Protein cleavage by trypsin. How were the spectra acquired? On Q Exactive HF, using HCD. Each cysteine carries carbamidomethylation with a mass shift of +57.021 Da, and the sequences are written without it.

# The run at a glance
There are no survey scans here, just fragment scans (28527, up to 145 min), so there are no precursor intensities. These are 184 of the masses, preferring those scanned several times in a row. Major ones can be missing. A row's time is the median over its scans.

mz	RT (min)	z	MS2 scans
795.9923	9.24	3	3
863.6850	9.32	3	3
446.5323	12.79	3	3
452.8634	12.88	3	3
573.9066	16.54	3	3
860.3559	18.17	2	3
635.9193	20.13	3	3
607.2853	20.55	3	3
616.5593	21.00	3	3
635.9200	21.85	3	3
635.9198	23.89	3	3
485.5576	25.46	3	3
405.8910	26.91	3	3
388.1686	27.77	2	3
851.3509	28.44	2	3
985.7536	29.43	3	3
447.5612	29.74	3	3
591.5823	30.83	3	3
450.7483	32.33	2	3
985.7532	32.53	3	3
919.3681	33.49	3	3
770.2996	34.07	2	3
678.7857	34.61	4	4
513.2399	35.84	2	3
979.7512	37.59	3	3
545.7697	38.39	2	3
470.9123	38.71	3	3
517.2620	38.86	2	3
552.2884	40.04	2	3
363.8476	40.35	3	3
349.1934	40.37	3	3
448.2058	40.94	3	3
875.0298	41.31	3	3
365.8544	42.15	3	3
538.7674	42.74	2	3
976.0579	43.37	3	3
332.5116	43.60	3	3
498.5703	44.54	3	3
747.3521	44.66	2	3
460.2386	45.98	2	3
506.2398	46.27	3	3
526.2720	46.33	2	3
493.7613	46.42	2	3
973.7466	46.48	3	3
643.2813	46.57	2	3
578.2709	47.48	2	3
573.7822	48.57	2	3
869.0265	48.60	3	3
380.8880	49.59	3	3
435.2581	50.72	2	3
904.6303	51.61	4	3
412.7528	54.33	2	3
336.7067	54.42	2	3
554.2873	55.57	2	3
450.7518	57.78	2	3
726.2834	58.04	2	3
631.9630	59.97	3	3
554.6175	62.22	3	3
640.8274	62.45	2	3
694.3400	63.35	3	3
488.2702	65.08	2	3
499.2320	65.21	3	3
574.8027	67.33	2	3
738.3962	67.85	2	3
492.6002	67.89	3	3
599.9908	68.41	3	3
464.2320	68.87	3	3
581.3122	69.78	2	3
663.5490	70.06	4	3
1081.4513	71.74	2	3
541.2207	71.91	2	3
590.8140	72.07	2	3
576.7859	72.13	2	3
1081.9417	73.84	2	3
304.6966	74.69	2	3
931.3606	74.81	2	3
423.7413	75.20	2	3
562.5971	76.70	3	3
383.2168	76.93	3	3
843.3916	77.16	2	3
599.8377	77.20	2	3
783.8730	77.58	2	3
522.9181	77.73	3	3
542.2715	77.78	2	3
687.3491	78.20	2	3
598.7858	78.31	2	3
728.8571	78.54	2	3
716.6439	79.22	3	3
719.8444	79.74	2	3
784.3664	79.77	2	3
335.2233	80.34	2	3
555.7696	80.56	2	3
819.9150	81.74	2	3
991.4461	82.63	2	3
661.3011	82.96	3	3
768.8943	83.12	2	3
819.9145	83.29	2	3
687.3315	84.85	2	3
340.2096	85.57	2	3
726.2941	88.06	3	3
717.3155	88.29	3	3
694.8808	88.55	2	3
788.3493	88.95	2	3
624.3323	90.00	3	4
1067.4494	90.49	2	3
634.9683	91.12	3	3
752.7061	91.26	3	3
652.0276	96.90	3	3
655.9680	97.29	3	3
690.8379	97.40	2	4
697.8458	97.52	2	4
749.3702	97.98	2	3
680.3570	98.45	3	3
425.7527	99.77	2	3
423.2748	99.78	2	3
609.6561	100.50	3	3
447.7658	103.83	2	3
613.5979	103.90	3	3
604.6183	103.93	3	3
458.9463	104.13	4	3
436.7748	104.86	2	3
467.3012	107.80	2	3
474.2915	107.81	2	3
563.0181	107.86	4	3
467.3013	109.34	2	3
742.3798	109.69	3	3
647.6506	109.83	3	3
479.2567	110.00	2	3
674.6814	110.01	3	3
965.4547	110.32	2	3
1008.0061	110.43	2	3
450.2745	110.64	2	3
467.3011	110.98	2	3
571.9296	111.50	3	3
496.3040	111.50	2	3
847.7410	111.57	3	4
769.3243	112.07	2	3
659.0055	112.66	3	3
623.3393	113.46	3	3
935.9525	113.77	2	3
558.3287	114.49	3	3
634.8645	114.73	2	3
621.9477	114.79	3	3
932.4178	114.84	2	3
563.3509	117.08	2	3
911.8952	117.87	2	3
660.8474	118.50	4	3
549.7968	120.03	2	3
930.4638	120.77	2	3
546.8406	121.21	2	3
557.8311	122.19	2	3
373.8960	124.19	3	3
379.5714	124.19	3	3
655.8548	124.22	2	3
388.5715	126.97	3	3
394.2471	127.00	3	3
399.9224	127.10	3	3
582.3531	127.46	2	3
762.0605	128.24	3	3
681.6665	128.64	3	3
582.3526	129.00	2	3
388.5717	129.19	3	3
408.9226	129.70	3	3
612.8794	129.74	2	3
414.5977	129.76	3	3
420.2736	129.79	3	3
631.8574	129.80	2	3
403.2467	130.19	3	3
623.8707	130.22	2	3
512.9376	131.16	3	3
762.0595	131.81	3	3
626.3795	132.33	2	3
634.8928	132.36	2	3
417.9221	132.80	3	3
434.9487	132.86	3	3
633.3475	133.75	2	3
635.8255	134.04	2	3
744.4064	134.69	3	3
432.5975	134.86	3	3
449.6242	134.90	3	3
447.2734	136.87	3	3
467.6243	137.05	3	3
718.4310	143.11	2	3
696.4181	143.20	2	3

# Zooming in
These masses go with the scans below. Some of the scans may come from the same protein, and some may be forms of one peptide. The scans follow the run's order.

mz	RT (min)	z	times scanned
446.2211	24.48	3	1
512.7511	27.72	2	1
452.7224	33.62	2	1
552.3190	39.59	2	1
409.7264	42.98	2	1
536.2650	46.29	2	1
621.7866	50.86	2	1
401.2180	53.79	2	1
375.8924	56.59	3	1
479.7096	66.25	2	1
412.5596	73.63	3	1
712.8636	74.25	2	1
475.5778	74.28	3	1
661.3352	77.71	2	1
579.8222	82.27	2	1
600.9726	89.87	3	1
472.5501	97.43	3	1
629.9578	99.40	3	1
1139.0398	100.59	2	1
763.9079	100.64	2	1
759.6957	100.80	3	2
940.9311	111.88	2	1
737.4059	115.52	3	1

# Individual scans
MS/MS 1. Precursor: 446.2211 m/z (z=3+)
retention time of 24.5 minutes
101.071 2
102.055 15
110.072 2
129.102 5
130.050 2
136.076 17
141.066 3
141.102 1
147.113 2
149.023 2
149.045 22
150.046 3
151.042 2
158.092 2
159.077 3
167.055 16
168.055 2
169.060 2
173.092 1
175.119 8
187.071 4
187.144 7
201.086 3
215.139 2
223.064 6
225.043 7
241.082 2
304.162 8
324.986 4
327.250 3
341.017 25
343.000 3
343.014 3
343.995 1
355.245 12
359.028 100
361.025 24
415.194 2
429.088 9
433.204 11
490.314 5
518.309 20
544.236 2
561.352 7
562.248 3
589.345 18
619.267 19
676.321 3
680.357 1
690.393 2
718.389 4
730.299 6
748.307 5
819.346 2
Ion assignments: 175.119 -> y_1 +R; 304.162 -> y_2 +E; 433.204 -> y_3 +E; 562.248 -> y_4 +E; 619.267 -> y_5 +G; 748.307 -> y_6 +E; 819.346 -> y_7 +A; 355.245 -> b_3 +RVV; 518.309 -> b_4 +Y; 589.345 -> b_5 +A; 718.389 -> b_6 +E; 158.092 -> y_1-NH3; 415.194 -> y_3-H2O; 544.236 -> y_4-H2O; 730.299 -> y_6-H2O; 327.250 -> a_3; 490.314 -> a_4; 561.352 -> a_5; 690.393 -> a_6; 102.055 -> imm(E); 136.076 -> imm(Y)
Ranking:
* RVVYAEGEEER (confidence 0.99)

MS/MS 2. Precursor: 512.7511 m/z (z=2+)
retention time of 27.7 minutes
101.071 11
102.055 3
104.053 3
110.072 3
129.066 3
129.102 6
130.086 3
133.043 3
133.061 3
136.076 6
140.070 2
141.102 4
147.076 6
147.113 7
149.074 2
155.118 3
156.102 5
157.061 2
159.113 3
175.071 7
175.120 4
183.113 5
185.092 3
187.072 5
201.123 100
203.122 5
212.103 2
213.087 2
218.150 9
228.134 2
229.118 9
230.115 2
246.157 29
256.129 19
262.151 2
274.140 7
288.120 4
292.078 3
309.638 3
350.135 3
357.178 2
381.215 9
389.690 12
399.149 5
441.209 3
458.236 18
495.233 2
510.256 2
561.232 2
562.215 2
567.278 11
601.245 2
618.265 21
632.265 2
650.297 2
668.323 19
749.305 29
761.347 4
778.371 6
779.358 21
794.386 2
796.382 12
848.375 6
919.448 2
Ion assignments: 147.113 -> y_1 +K; 218.150 -> y_2 +A; 381.215 -> y_3 +Y; 510.256 -> y_4 +E; 567.278 -> y_5 +G; 668.323 -> y_6 +T; 796.382 -> y_7 +Q; 229.118 -> b_2 +DI; 357.178 -> b_3 +Q; 129.102 -> y_1-H2O; 130.086 -> y_1-NH3; 778.371 -> y_7-H2O; 779.358 -> y_7-NH3; 389.690 -> y_7-H2O²⁺; 201.123 -> a_2; 187.072 -> internal GE; 212.103 -> internal QT-H2O; 230.115 -> internal QT; 288.120 -> internal TGE; 350.135 -> internal GEY; 101.071 -> imm(Q); 102.055 -> imm(E); 136.076 -> imm(Y)
Ranking:
* DIQTGEYAK (confidence 0.99)

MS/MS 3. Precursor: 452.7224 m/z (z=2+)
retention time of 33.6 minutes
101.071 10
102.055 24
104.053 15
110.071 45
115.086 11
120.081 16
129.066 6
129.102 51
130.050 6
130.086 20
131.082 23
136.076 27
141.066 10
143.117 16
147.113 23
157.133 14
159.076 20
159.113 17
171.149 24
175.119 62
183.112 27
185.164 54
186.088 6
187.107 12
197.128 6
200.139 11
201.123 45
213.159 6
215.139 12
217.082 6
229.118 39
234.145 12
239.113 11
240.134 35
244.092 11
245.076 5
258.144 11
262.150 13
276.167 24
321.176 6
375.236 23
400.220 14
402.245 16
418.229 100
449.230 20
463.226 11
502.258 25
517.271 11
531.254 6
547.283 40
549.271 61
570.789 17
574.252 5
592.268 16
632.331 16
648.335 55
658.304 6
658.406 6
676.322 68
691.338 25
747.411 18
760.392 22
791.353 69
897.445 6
Ion assignments: 175.119 -> y_1 +R; 262.150 -> y_2 +S; 375.236 -> y_3 +L; 547.283 -> y_5 +GD; 676.322 -> y_6 +E; 791.353 -> y_7 +D; 229.118 -> b_2 +LD; 201.123 -> a_2; 102.055 -> imm(E)
Ranking:
* LDEGDLSR (confidence 0.99)
Likely also present: ASVVMPSSK, 2+, precursor 453.24. Ions: 147.113 -> y_1; 159.076 -> b_2; 234.145 -> y_2; 258.144 -> b_3; 321.176 -> y_3; 418.229 -> y_4; 549.271 -> y_5; 648.335 -> y_6

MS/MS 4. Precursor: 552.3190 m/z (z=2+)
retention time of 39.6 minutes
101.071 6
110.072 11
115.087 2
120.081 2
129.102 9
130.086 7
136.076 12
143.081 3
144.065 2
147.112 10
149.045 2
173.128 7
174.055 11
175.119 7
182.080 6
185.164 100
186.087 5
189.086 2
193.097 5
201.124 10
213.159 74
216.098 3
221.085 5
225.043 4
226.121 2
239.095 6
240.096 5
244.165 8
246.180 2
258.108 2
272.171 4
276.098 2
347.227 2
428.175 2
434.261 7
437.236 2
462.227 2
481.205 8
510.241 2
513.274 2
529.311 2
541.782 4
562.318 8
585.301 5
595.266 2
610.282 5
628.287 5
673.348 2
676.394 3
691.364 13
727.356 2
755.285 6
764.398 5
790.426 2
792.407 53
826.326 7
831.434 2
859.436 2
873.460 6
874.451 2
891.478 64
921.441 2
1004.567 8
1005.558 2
Ion assignments: 147.112 -> y_1 +K; 246.180 -> y_2 +V; 347.227 -> y_3 +T; 434.261 -> y_4 +S; 562.318 -> y_5 +Q; 691.364 -> y_6 +E; 792.407 -> y_7 +T; 891.478 -> y_8 +V; 1004.567 -> y_9 +L; 213.159 -> b_2 +VL; 129.102 -> y_1-H2O; 130.086 -> y_1-NH3; 673.348 -> y_6-H2O; 873.460 -> y_8-H2O; 874.451 -> y_8-NH3; 437.236 -> y_8-H2O²⁺; 185.164 -> a_2; 173.128 -> internal VT-CO; 189.086 -> internal ST; 201.124 -> internal VT; 216.098 -> internal QS; 240.096 -> internal EQ-H2O; 258.108 -> internal EQ; 101.071 -> imm(Q)
Ranking:
* VLVTEQSTVK (confidence 0.99)

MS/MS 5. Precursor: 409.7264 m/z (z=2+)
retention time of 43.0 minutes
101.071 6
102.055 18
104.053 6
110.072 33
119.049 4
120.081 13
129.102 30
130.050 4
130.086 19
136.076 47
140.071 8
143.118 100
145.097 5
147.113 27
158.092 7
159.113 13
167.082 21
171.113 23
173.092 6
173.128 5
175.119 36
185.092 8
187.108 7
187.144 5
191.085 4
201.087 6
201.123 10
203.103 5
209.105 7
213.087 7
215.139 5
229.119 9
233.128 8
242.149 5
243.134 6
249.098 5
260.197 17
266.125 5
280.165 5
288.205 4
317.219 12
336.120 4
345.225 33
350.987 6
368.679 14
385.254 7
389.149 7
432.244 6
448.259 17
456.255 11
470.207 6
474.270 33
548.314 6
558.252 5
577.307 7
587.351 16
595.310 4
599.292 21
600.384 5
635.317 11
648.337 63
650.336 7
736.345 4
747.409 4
Ion assignments: 147.113 -> y_1 +K; 260.197 -> y_2 +L; 317.219 -> y_3 +G; 448.259 -> y_4 +M; 577.307 -> y_5 +E; 648.337 -> y_6 +A; 747.409 -> y_7 +V; 171.113 -> b_2 +AV; 242.149 -> b_3 +A; 129.102 -> y_1-H2O; 130.086 -> y_1-NH3; 143.118 -> a_2; 389.149 -> internal AEMG; 102.055 -> imm(E); 104.053 -> imm(M)
Ranking:
* AVAEMGLK (confidence 0.99)

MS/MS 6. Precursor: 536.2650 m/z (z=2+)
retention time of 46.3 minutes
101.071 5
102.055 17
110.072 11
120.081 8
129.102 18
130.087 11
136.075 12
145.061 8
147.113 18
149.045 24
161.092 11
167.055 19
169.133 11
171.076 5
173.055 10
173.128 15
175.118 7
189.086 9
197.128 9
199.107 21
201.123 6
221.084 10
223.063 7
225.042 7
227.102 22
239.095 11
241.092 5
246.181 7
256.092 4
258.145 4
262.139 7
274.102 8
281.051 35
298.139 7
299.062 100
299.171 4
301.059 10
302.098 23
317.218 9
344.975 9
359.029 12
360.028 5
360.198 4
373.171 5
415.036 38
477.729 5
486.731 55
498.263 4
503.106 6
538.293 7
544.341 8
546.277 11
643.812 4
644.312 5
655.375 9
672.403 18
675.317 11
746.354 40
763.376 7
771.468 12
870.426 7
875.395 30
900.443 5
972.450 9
Ion assignments: 175.118 -> y_1 +R; 360.198 -> y_3 +NA; 546.277 -> y_4 +W; 675.317 -> y_5 +E; 746.354 -> y_6 +A; 875.395 -> y_7 +E; 972.450 -> y_8 +P; 486.731 -> y_8²⁺; 197.128 -> b_2 +VP; 477.729 -> y_8-H2O²⁺; 169.133 -> a_2; 298.139 -> internal PEA; 102.055 -> imm(E)
Ranking:
* VPEAEWNAR (confidence 0.99)

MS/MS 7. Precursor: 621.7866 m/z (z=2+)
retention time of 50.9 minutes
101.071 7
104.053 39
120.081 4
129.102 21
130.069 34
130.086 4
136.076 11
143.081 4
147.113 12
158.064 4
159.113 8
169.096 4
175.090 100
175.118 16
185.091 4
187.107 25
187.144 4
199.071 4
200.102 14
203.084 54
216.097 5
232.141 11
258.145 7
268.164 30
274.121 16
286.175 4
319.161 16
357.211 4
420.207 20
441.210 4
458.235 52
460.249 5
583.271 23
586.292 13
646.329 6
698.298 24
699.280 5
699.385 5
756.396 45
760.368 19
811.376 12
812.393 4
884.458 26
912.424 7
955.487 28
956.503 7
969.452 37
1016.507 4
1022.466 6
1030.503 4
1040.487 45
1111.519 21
Ion assignments: 147.113 -> y_1 +K; 319.161 -> y_3 +GD; 420.207 -> y_4 +T; 583.271 -> y_5 +Y; 698.298 -> y_6 +D; 811.376 -> y_7 +L; 912.424 -> y_8 +T; 969.452 -> y_9 +G; 1040.487 -> y_10 +A; 1111.519 -> y_11 +A; 203.084 -> b_2 +MA; 274.121 -> b_3 +A; 129.102 -> y_1-H2O; 130.086 -> y_1-NH3; 1022.466 -> y_10-H2O; 175.090 -> a_2; 143.081 -> internal AA; 200.102 -> internal AAG; 104.053 -> imm(M); 136.076 -> imm(Y)
Ranking:
* MAAGTLDYTGDK (confidence 0.99)

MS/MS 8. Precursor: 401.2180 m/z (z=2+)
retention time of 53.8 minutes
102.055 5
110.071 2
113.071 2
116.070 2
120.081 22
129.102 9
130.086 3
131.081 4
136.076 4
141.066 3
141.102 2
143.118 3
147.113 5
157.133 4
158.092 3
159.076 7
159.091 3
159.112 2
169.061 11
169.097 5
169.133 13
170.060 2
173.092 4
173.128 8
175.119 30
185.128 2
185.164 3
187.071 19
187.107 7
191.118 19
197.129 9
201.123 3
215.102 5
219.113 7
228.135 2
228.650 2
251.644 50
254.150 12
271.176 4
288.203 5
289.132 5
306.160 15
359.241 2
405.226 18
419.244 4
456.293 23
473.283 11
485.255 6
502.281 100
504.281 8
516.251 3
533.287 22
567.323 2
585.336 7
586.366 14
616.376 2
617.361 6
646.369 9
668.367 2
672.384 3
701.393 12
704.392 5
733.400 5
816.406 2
Ion assignments: 175.119 -> y_1 +R; 306.160 -> y_2 +M; 405.226 -> y_3 +V; 502.281 -> y_4 +P; 251.644 -> y_4²⁺; 672.384 -> y_6 +GI; 187.071 -> b_2 +EG; 158.092 -> y_1-NH3; 289.132 -> y_2-NH3; 485.255 -> y_4-NH3; 169.061 -> b_2-H2O; 102.055 -> a_1; 159.076 -> a_2; 169.133 -> internal PV-CO; 197.129 -> internal PV
Ranking:
* EGIPVMR (confidence 0.90)

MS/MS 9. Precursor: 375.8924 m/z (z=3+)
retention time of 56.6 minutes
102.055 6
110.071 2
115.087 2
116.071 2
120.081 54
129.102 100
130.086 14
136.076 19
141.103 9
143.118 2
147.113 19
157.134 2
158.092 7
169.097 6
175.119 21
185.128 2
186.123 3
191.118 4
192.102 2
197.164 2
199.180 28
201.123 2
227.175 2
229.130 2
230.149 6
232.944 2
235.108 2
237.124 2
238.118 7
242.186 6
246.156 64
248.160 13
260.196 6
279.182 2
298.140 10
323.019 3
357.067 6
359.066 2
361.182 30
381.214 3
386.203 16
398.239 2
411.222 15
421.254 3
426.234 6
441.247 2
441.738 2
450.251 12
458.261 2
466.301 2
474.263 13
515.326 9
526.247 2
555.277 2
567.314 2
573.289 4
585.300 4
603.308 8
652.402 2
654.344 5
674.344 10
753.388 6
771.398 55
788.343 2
Ion assignments: 175.119 -> y_1 +R; 246.156 -> y_2 +A; 361.182 -> y_3 +D; 474.263 -> y_4 +L; 603.308 -> y_5 +E; 674.344 -> y_6 +A; 771.398 -> y_7 +P; 386.203 -> y_7²⁺; 450.251 -> y_8²⁺ +K; 227.175 -> b_2 +LL; 652.402 -> b_6; 158.092 -> y_1-NH3; 229.130 -> y_2-NH3; 585.300 -> y_5-H2O; 753.388 -> y_7-H2O; 441.247 -> y_8-H2O²⁺; 441.738 -> y_8-NH3²⁺; 199.180 -> a_2; 141.103 -> internal PA-CO; 169.097 -> internal PA; 242.186 -> internal LK; 298.140 -> internal PAE; 411.222 -> internal PAEL; 426.234 -> internal KPAE; 526.247 -> internal PAELD; 102.055 -> imm(E)
Ranking:
* LLKPAELDAR (confidence 0.99)

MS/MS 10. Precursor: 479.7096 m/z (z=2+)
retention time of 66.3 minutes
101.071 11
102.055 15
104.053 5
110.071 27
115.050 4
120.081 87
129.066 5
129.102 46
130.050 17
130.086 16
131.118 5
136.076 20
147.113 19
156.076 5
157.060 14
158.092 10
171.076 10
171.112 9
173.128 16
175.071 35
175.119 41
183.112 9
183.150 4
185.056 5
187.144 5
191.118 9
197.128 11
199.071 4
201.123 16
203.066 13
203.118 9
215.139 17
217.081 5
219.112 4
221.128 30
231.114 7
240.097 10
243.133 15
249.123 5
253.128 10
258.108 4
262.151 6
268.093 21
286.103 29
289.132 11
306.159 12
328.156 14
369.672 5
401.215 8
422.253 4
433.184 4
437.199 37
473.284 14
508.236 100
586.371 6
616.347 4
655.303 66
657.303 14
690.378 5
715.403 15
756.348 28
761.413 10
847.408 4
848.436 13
Ion assignments: 175.119 -> y_1 +R; 306.159 -> y_2 +M; 437.199 -> y_3 +M; 508.236 -> y_4 +A; 655.303 -> y_5 +F; 328.156 -> y_5²⁺; 756.348 -> y_6 +T; 203.066 -> b_2 +DS; 158.092 -> y_1-NH3; 289.132 -> y_2-NH3; 369.672 -> y_6-H2O²⁺; 185.056 -> b_2-H2O; 286.103 -> b_3-H2O; 175.071 -> a_2; 191.118 -> internal FA-CO; 219.112 -> internal FA; 221.128 -> internal TF-CO; 231.114 -> internal TF-H2O; 249.123 -> internal TF; 104.053 -> imm(M); 120.081 -> imm(F)
Ranking:
* DSTFAMMR (confidence 0.99)

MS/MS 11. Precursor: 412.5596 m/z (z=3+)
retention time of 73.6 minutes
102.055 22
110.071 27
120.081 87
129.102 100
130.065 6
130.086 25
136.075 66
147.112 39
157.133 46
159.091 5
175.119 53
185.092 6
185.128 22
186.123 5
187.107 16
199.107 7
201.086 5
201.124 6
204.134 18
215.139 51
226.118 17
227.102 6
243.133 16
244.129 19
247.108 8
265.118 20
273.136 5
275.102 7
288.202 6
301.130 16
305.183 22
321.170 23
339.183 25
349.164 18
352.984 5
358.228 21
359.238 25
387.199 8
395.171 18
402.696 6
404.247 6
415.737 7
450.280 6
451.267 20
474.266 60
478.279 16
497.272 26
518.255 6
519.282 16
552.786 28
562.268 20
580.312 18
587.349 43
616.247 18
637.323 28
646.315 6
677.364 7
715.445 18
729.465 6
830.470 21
Ion assignments: 175.119 -> y_1 +R; 288.202 -> y_2 +L; 359.238 -> y_3 +A; 474.266 -> y_4 +D; 587.349 -> y_5 +I; 715.445 -> y_6 +K; 358.228 -> y_6²⁺; 830.470 -> y_7 +D; 415.737 -> y_7²⁺; 497.272 -> y_8²⁺ +Y; 243.133 -> b_2 +IE; 552.786 -> y_9-H2O²⁺; 215.139 -> a_2; 102.055 -> imm(E); 136.075 -> imm(Y)
Ranking:
* IEYDKIDALR (confidence 0.99)

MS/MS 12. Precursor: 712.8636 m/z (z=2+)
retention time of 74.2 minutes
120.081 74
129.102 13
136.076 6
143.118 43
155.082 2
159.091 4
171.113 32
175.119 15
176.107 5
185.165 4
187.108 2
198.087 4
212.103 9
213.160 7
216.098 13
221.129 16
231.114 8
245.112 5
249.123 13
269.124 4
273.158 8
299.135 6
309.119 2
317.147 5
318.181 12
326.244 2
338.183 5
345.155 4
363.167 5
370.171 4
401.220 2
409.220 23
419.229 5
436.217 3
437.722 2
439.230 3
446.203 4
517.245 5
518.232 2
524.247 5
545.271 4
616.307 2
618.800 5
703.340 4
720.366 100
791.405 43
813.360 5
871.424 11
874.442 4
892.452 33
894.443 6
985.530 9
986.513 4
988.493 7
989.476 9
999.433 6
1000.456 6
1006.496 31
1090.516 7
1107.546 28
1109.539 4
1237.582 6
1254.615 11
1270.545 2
Ion assignments: 175.119 -> y_1 +R; 338.183 -> y_2 +Y; 409.220 -> y_3 +A; 524.247 -> y_4 +D; 720.366 -> y_6 +PV; 791.405 -> y_7 +A; 892.452 -> y_8 +T; 1006.496 -> y_9 +N; 1107.546 -> y_10 +T; 1254.615 -> y_11 +F; 171.113 -> b_2 +AV; 318.181 -> b_3 +F; 419.229 -> b_4 +T; 703.340 -> y_6-NH3; 874.442 -> y_8-H2O; 437.722 -> y_8-H2O²⁺; 988.493 -> y_9-H2O; 989.476 -> y_9-NH3; 1090.516 -> y_10-NH3; 545.271 -> y_10-H2O²⁺; 1237.582 -> y_11-NH3; 618.800 -> y_11-H2O²⁺; 401.220 -> b_4-H2O; 616.307 -> b_6-H2O; 143.118 -> a_2; 198.087 -> internal TN-H2O; 216.098 -> internal TN; 221.129 -> internal FT-CO; 231.114 -> internal FT-H2O; 249.123 -> internal FT; 299.135 -> internal TNT-H2O; 317.147 -> internal TNT; 345.155 -> internal FTN-H2O; 363.167 -> internal FTN; 120.081 -> imm(F); 136.076 -> imm(Y)
Ranking:
* AVFTNTAPVDAYR (confidence 0.99)

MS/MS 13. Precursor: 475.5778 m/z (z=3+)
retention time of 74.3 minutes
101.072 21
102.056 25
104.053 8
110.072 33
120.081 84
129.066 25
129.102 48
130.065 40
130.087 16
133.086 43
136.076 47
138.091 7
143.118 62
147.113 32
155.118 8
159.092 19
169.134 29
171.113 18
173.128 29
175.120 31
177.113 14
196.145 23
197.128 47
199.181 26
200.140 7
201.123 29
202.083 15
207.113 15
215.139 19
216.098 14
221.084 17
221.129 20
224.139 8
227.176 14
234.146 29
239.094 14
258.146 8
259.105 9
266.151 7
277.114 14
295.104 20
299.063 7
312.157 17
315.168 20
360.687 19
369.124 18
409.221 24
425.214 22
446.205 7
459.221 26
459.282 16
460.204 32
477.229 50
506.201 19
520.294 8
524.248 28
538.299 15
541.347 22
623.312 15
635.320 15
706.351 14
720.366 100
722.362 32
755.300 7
Same neutral mass as scan 12, in a different charge state and at about the same time. Recurring here: scan 12's b_2, y_1, y_3, y_4 and y_6.
Ion assignments: 175.120 -> y_1 +R; 409.221 -> y_3 +AY; 524.248 -> y_4 +D; 623.312 -> y_5 +V; 312.157 -> y_5²⁺; 720.366 -> y_6 +P; 360.687 -> y_6²⁺; 171.113 -> b_2 +AV; 143.118 -> a_2; 120.081 -> imm(F); 136.076 -> imm(Y)
Ranking:
* AVFTNTAPVDAYR (confidence 0.99)

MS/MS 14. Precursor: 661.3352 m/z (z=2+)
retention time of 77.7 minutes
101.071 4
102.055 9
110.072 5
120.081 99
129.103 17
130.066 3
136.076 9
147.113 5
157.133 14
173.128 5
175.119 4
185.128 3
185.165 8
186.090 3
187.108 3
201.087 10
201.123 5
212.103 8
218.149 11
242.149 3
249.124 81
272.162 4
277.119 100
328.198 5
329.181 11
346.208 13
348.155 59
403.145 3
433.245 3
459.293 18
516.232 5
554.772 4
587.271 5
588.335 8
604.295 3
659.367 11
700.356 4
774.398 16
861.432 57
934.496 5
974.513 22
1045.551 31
Ion assignments: 147.113 -> y_1 +K; 218.149 -> y_2 +A; 346.208 -> y_3 +Q; 459.293 -> y_4 +L; 588.335 -> y_5 +E; 659.367 -> y_6 +A; 774.398 -> y_7 +D; 861.432 -> y_8 +S; 974.513 -> y_9 +L; 1045.551 -> y_10 +A; 277.119 -> b_2 +FE; 348.155 -> b_3 +A; 129.103 -> y_1-H2O; 201.123 -> y_2-NH3; 328.198 -> y_3-H2O; 329.181 -> y_3-NH3; 249.124 -> a_2; 157.133 -> internal AL-CO; 185.128 -> internal AL; 201.087 -> internal EA; 242.149 -> internal LQ; 272.162 -> internal ALS; 403.145 -> internal SDAE; 101.071 -> imm(Q); 102.055 -> imm(E); 120.081 -> imm(F)
Ranking:
* FEALSDAELQAK (confidence 0.99)

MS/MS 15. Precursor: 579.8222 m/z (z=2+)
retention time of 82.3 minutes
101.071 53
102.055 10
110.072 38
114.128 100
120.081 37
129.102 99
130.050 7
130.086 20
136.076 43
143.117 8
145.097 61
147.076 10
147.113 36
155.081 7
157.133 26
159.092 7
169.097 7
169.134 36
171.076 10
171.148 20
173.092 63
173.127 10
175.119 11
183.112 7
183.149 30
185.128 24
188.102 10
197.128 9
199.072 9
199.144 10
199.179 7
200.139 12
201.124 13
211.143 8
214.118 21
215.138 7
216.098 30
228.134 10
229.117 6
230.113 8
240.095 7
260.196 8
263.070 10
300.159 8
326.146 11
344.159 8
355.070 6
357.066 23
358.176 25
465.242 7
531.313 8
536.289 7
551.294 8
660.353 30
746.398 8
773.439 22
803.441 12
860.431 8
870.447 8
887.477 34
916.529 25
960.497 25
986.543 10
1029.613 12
Ion assignments: 147.113 -> y_1 +K; 531.313 -> y_5; 660.353 -> y_6 +E; 773.439 -> y_7 +L; 887.477 -> y_8 +N; 986.543 -> y_9 +V; 173.092 -> b_2 +TA; 870.447 -> b_8; 129.102 -> y_1-H2O; 130.086 -> y_1-NH3; 200.139 -> y_2-H2O; 201.124 -> y_2-NH3; 155.081 -> b_2-H2O; 145.097 -> a_2; 102.055 -> imm(E)
Ranking:
* TAVNLEELAAK (confidence 0.99)

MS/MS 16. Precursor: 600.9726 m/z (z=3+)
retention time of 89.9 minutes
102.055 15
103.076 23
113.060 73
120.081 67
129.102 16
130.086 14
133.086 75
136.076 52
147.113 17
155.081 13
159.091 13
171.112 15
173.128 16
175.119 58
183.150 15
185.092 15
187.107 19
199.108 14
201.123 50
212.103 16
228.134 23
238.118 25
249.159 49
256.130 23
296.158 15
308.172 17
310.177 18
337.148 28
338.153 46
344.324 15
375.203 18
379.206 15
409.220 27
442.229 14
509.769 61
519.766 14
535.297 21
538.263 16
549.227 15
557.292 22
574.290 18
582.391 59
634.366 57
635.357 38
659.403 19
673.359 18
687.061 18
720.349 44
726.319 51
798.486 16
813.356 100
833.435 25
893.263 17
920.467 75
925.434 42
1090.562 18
Ion assignments: 175.119 -> y_1 +R; 409.220 -> y_3 +YA; 538.263 -> y_4 +E; 726.319 -> y_6 +GM; 813.356 -> y_7 +S; 308.172 -> b_3 +GHL; 379.206 -> b_4 +A; 535.297 -> b_6 +VG; 634.366 -> b_7 +V; 228.134 -> internal AVG; 238.118 -> internal PGT-H2O; 256.130 -> internal PGT; 442.229 -> internal PGTVS; 102.055 -> imm(E); 136.076 -> imm(Y)
Ranking:
* GHLAVGVPGTVSGMEYAR (confidence 0.99)

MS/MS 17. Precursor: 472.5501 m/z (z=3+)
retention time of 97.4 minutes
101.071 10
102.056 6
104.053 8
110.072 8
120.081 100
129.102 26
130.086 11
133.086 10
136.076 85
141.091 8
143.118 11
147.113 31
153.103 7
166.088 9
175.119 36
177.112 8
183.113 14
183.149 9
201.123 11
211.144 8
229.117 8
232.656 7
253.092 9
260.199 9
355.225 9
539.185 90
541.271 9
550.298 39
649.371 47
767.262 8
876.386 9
Ion assignments: 175.119 -> y_1 +R; 550.298 -> y_4 +LFD; 649.371 -> y_5 +V; 253.092 -> b_2 +DH; 539.185 -> b_5 +DGN; 104.053 -> imm(M); 110.072 -> imm(H); 120.081 -> imm(F)
Ranking:
* DHDGNPMVLFDR (confidence 0.90)

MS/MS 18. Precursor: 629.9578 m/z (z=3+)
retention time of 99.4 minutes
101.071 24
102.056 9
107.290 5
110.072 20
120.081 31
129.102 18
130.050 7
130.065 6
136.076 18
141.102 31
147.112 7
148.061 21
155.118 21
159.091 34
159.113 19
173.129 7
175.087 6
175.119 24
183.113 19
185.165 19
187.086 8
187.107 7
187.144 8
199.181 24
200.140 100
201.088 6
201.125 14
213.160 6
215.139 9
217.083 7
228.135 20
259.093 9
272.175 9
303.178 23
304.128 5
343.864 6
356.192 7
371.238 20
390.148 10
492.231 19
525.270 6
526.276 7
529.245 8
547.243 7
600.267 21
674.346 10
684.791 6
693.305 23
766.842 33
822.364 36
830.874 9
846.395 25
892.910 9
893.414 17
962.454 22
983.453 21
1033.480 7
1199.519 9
Ion assignments: 175.119 -> y_1 +R; 303.178 -> y_2 +Q; 674.346 -> y_5 +ELE; 846.395 -> y_7 +GD; 983.453 -> y_8 +H; 492.231 -> y_8²⁺; 1199.519 -> y_10 +TD; 600.267 -> y_10²⁺; 693.305 -> y_11²⁺ +W; 766.842 -> y_12²⁺ +F; 830.874 -> y_13²⁺ +Q; 228.135 -> b_2 +NL; 356.192 -> b_3 +Q; 684.791 -> y_11-NH3²⁺; 822.364 -> y_13-NH3²⁺; 200.140 -> a_2; 217.083 -> internal TD; 101.071 -> imm(Q); 102.056 -> imm(E); 110.072 -> imm(H); 120.081 -> imm(F); 159.091 -> imm(W)
Ranking:
* NLQFWTDHGDELEQR (confidence 0.99)

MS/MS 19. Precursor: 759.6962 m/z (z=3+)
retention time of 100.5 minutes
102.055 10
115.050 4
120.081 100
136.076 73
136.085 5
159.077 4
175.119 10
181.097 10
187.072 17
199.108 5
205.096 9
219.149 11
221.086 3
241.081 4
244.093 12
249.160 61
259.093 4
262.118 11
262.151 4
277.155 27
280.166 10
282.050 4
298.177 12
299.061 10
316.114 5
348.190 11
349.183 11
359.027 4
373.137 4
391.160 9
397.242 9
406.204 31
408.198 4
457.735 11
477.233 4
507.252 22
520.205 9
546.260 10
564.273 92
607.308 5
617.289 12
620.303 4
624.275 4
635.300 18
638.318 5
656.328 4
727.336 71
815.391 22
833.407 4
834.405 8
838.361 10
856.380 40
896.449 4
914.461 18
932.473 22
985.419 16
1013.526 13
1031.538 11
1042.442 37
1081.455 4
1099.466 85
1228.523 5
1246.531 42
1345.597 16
Ion assignments: 175.119 -> y_1 +R; 262.151 -> y_2 +S; 349.183 -> y_3 +S; 406.204 -> y_4 +G; 507.252 -> y_5 +T; 564.273 -> y_6 +G; 727.336 -> y_7 +Y; 856.380 -> y_8 +E; 985.419 -> y_9 +E; 1042.442 -> y_10 +G; 1099.466 -> y_11 +G; 1246.531 -> y_12 +F; 1345.597 -> y_13 +V; 277.155 -> b_2 +YI; 348.190 -> b_3 +A; 635.300 -> b_6 +ADT; 833.407 -> b_8 +PT; 932.473 -> b_9 +V; 1031.538 -> b_10 +V; 546.260 -> y_6-H2O; 838.361 -> y_8-H2O; 1081.455 -> y_11-H2O; 1228.523 -> y_12-H2O; 617.289 -> b_6-H2O; 815.391 -> b_8-H2O; 914.461 -> b_9-H2O; 1013.526 -> b_10-H2O; 249.160 -> a_2; 607.308 -> a_6; 115.050 -> internal GG; 159.077 -> internal GT; 181.097 -> internal TP-H2O; 187.072 -> internal AD; 199.108 -> internal TP; 205.096 -> internal FG; 241.081 -> internal EE-H2O; 244.093 -> internal GGE; 259.093 -> internal EE; 262.118 -> internal FGG; 280.166 -> internal PTV-H2O; 298.177 -> internal PTV; 316.114 -> internal GEE; 373.137 -> internal GGEE; 391.160 -> internal FGGE; 397.242 -> internal PTVV; 102.055 -> imm(E); 120.081 -> imm(F); 136.076 -> imm(Y)
Ranking:
* YIAADTPTVVFGGEEYGTGSSR (confidence 0.99)

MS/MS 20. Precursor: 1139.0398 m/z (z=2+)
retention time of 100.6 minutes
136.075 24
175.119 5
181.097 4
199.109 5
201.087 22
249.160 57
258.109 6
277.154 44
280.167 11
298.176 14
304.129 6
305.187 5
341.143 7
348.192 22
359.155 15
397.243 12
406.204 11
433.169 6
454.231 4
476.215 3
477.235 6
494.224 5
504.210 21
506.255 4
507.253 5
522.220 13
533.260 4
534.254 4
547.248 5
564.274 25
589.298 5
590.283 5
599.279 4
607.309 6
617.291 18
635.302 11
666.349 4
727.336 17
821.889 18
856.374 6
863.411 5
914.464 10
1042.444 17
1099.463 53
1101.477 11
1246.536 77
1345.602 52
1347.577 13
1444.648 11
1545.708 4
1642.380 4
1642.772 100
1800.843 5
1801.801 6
The same neutral mass as scan 19, at another charge and at about the same time. The peaks in common include scan 19's y_5, y_6, y_7, y_8, y_10, y_11, y_12 and y_13.
Ion assignments: 175.119 -> y_1 +R; 406.204 -> y_4 +GSS; 507.253 -> y_5 +T; 564.274 -> y_6 +G; 727.336 -> y_7 +Y; 856.374 -> y_8 +E; 1042.444 -> y_10 +GE; 1099.463 -> y_11 +G; 1246.536 -> y_12 +F; 1345.602 -> y_13 +V; 1545.708 -> y_15 +TV; 1642.772 -> y_16 +P; 821.889 -> y_16²⁺; 277.154 -> b_2 +YI; 348.192 -> b_3 +A; 534.254 -> b_5 +AD; 635.302 -> b_6 +T; 547.248 -> y_6-NH3; 863.411 -> y_17-H2O²⁺; 617.291 -> b_6-H2O; 914.464 -> b_9-H2O; 249.160 -> a_2; 607.309 -> a_6; 181.097 -> internal TP-H2O; 199.109 -> internal TP; 258.109 -> internal AAD; 280.167 -> internal PTV-H2O; 298.176 -> internal PTV; 359.155 -> internal AADT; 397.243 -> internal PTVV; 136.075 -> imm(Y)
Ranking:
* YIAADTPTVVFGGEEYGTGSSR (confidence 0.99)

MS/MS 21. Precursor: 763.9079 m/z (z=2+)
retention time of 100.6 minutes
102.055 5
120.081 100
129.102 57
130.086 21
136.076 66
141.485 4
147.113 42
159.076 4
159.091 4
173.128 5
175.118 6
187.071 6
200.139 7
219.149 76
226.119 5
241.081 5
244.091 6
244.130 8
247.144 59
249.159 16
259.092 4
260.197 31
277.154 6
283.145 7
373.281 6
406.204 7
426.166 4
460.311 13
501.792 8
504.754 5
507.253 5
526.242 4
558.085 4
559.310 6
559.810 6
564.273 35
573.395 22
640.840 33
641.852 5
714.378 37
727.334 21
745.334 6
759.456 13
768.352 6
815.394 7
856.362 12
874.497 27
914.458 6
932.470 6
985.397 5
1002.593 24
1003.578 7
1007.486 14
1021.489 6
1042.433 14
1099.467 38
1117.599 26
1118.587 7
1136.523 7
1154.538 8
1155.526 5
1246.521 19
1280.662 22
Ion assignments: 147.113 -> y_1 +K; 260.197 -> y_2 +I; 373.281 -> y_3 +L; 460.311 -> y_4 +S; 573.395 -> y_5 +L; 759.456 -> y_7 +AD; 874.497 -> y_8 +D; 1002.593 -> y_9 +K; 501.792 -> y_9²⁺; 1117.599 -> y_10 +D; 559.310 -> y_10²⁺; 1280.662 -> y_11 +Y; 640.840 -> y_11²⁺; 714.378 -> y_12²⁺ +F; 247.144 -> b_2 +VF; 768.352 -> b_6; 1154.538 -> b_10; 129.102 -> y_1-H2O; 130.086 -> y_1-NH3; 1136.523 -> b_10-H2O; 219.149 -> a_2; 159.076 -> internal DA-CO; 187.071 -> internal DA; 244.130 -> internal DK; 426.166 -> internal FYD; 120.081 -> imm(F); 136.076 -> imm(Y); 559.810 -> y_10²⁺ iso1
Ranking:
* VFYDKDADLSLIK (confidence 0.99)

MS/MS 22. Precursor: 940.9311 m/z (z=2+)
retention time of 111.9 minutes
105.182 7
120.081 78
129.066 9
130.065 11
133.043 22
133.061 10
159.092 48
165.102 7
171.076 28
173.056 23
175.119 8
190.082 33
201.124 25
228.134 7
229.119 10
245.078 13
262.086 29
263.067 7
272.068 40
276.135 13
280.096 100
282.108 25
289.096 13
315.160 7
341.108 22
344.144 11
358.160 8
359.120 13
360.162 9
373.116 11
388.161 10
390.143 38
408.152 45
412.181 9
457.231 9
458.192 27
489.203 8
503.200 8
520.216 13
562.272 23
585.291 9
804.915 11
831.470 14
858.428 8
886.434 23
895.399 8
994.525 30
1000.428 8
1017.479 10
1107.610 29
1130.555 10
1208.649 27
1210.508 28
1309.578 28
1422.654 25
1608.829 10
Ion assignments: 175.119 -> y_1 +R; 562.272 -> y_5; 895.399 -> y_8 +AFD; 1210.508 -> y_11 +DEA; 1309.578 -> y_12 +V; 1422.654 -> y_13 +I; 359.120 -> b_3 +END; 458.192 -> b_4 +V; 341.108 -> b_3-H2O; 344.144 -> internal VDE; 388.161 -> internal AAMN; 120.081 -> imm(F)
Ranking:
* ENDVIVDEAAFDAAMNR with an M+1 precursor (confidence 0.90)

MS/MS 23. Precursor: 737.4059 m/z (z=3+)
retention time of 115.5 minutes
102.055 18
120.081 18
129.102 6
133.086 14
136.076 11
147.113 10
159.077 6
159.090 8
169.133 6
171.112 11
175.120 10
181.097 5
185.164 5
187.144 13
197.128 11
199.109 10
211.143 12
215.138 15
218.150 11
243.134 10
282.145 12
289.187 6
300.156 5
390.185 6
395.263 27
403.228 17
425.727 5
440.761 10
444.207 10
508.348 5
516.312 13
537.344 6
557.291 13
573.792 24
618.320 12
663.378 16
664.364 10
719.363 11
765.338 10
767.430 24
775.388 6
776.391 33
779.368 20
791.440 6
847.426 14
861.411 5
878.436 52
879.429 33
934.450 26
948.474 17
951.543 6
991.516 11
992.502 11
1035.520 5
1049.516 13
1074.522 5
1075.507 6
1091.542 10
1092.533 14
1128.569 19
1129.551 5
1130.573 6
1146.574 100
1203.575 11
Ion assignments: none made
Ranking: no reliable match

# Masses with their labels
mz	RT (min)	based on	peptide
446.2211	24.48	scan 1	RVVYAEGEEER
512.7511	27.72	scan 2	DIQTGEYAK
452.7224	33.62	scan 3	LDEGDLSR
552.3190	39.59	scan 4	VLVTEQSTVK
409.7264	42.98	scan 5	AVAEMGLK
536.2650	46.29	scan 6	VPEAEWNAR
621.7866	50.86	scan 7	MAAGTLDYTGDK
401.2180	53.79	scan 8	EGIPVMR
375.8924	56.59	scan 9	LLKPAELDAR
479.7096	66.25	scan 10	DSTFAMMR
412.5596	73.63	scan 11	IEYDKIDALR
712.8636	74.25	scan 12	AVFTNTAPVDAYR
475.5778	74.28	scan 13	AVFTNTAPVDAYR
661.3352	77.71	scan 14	FEALSDAELQAK
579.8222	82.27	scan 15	TAVNLEELAAK
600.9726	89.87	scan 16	GHLAVGVPGTVSGMEYAR
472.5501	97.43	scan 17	DHDGNPMVLFDR
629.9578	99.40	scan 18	NLQFWTDHGDELEQR
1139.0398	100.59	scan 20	YIAADTPTVVFGGEEYGTGSSR
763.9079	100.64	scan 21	VFYDKDADLSLIK
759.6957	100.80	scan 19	YIAADTPTVVFGGEEYGTGSSR
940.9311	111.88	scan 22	ENDVIVDEAAFDAAMNR with an M+1 precursor
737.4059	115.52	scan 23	not assigned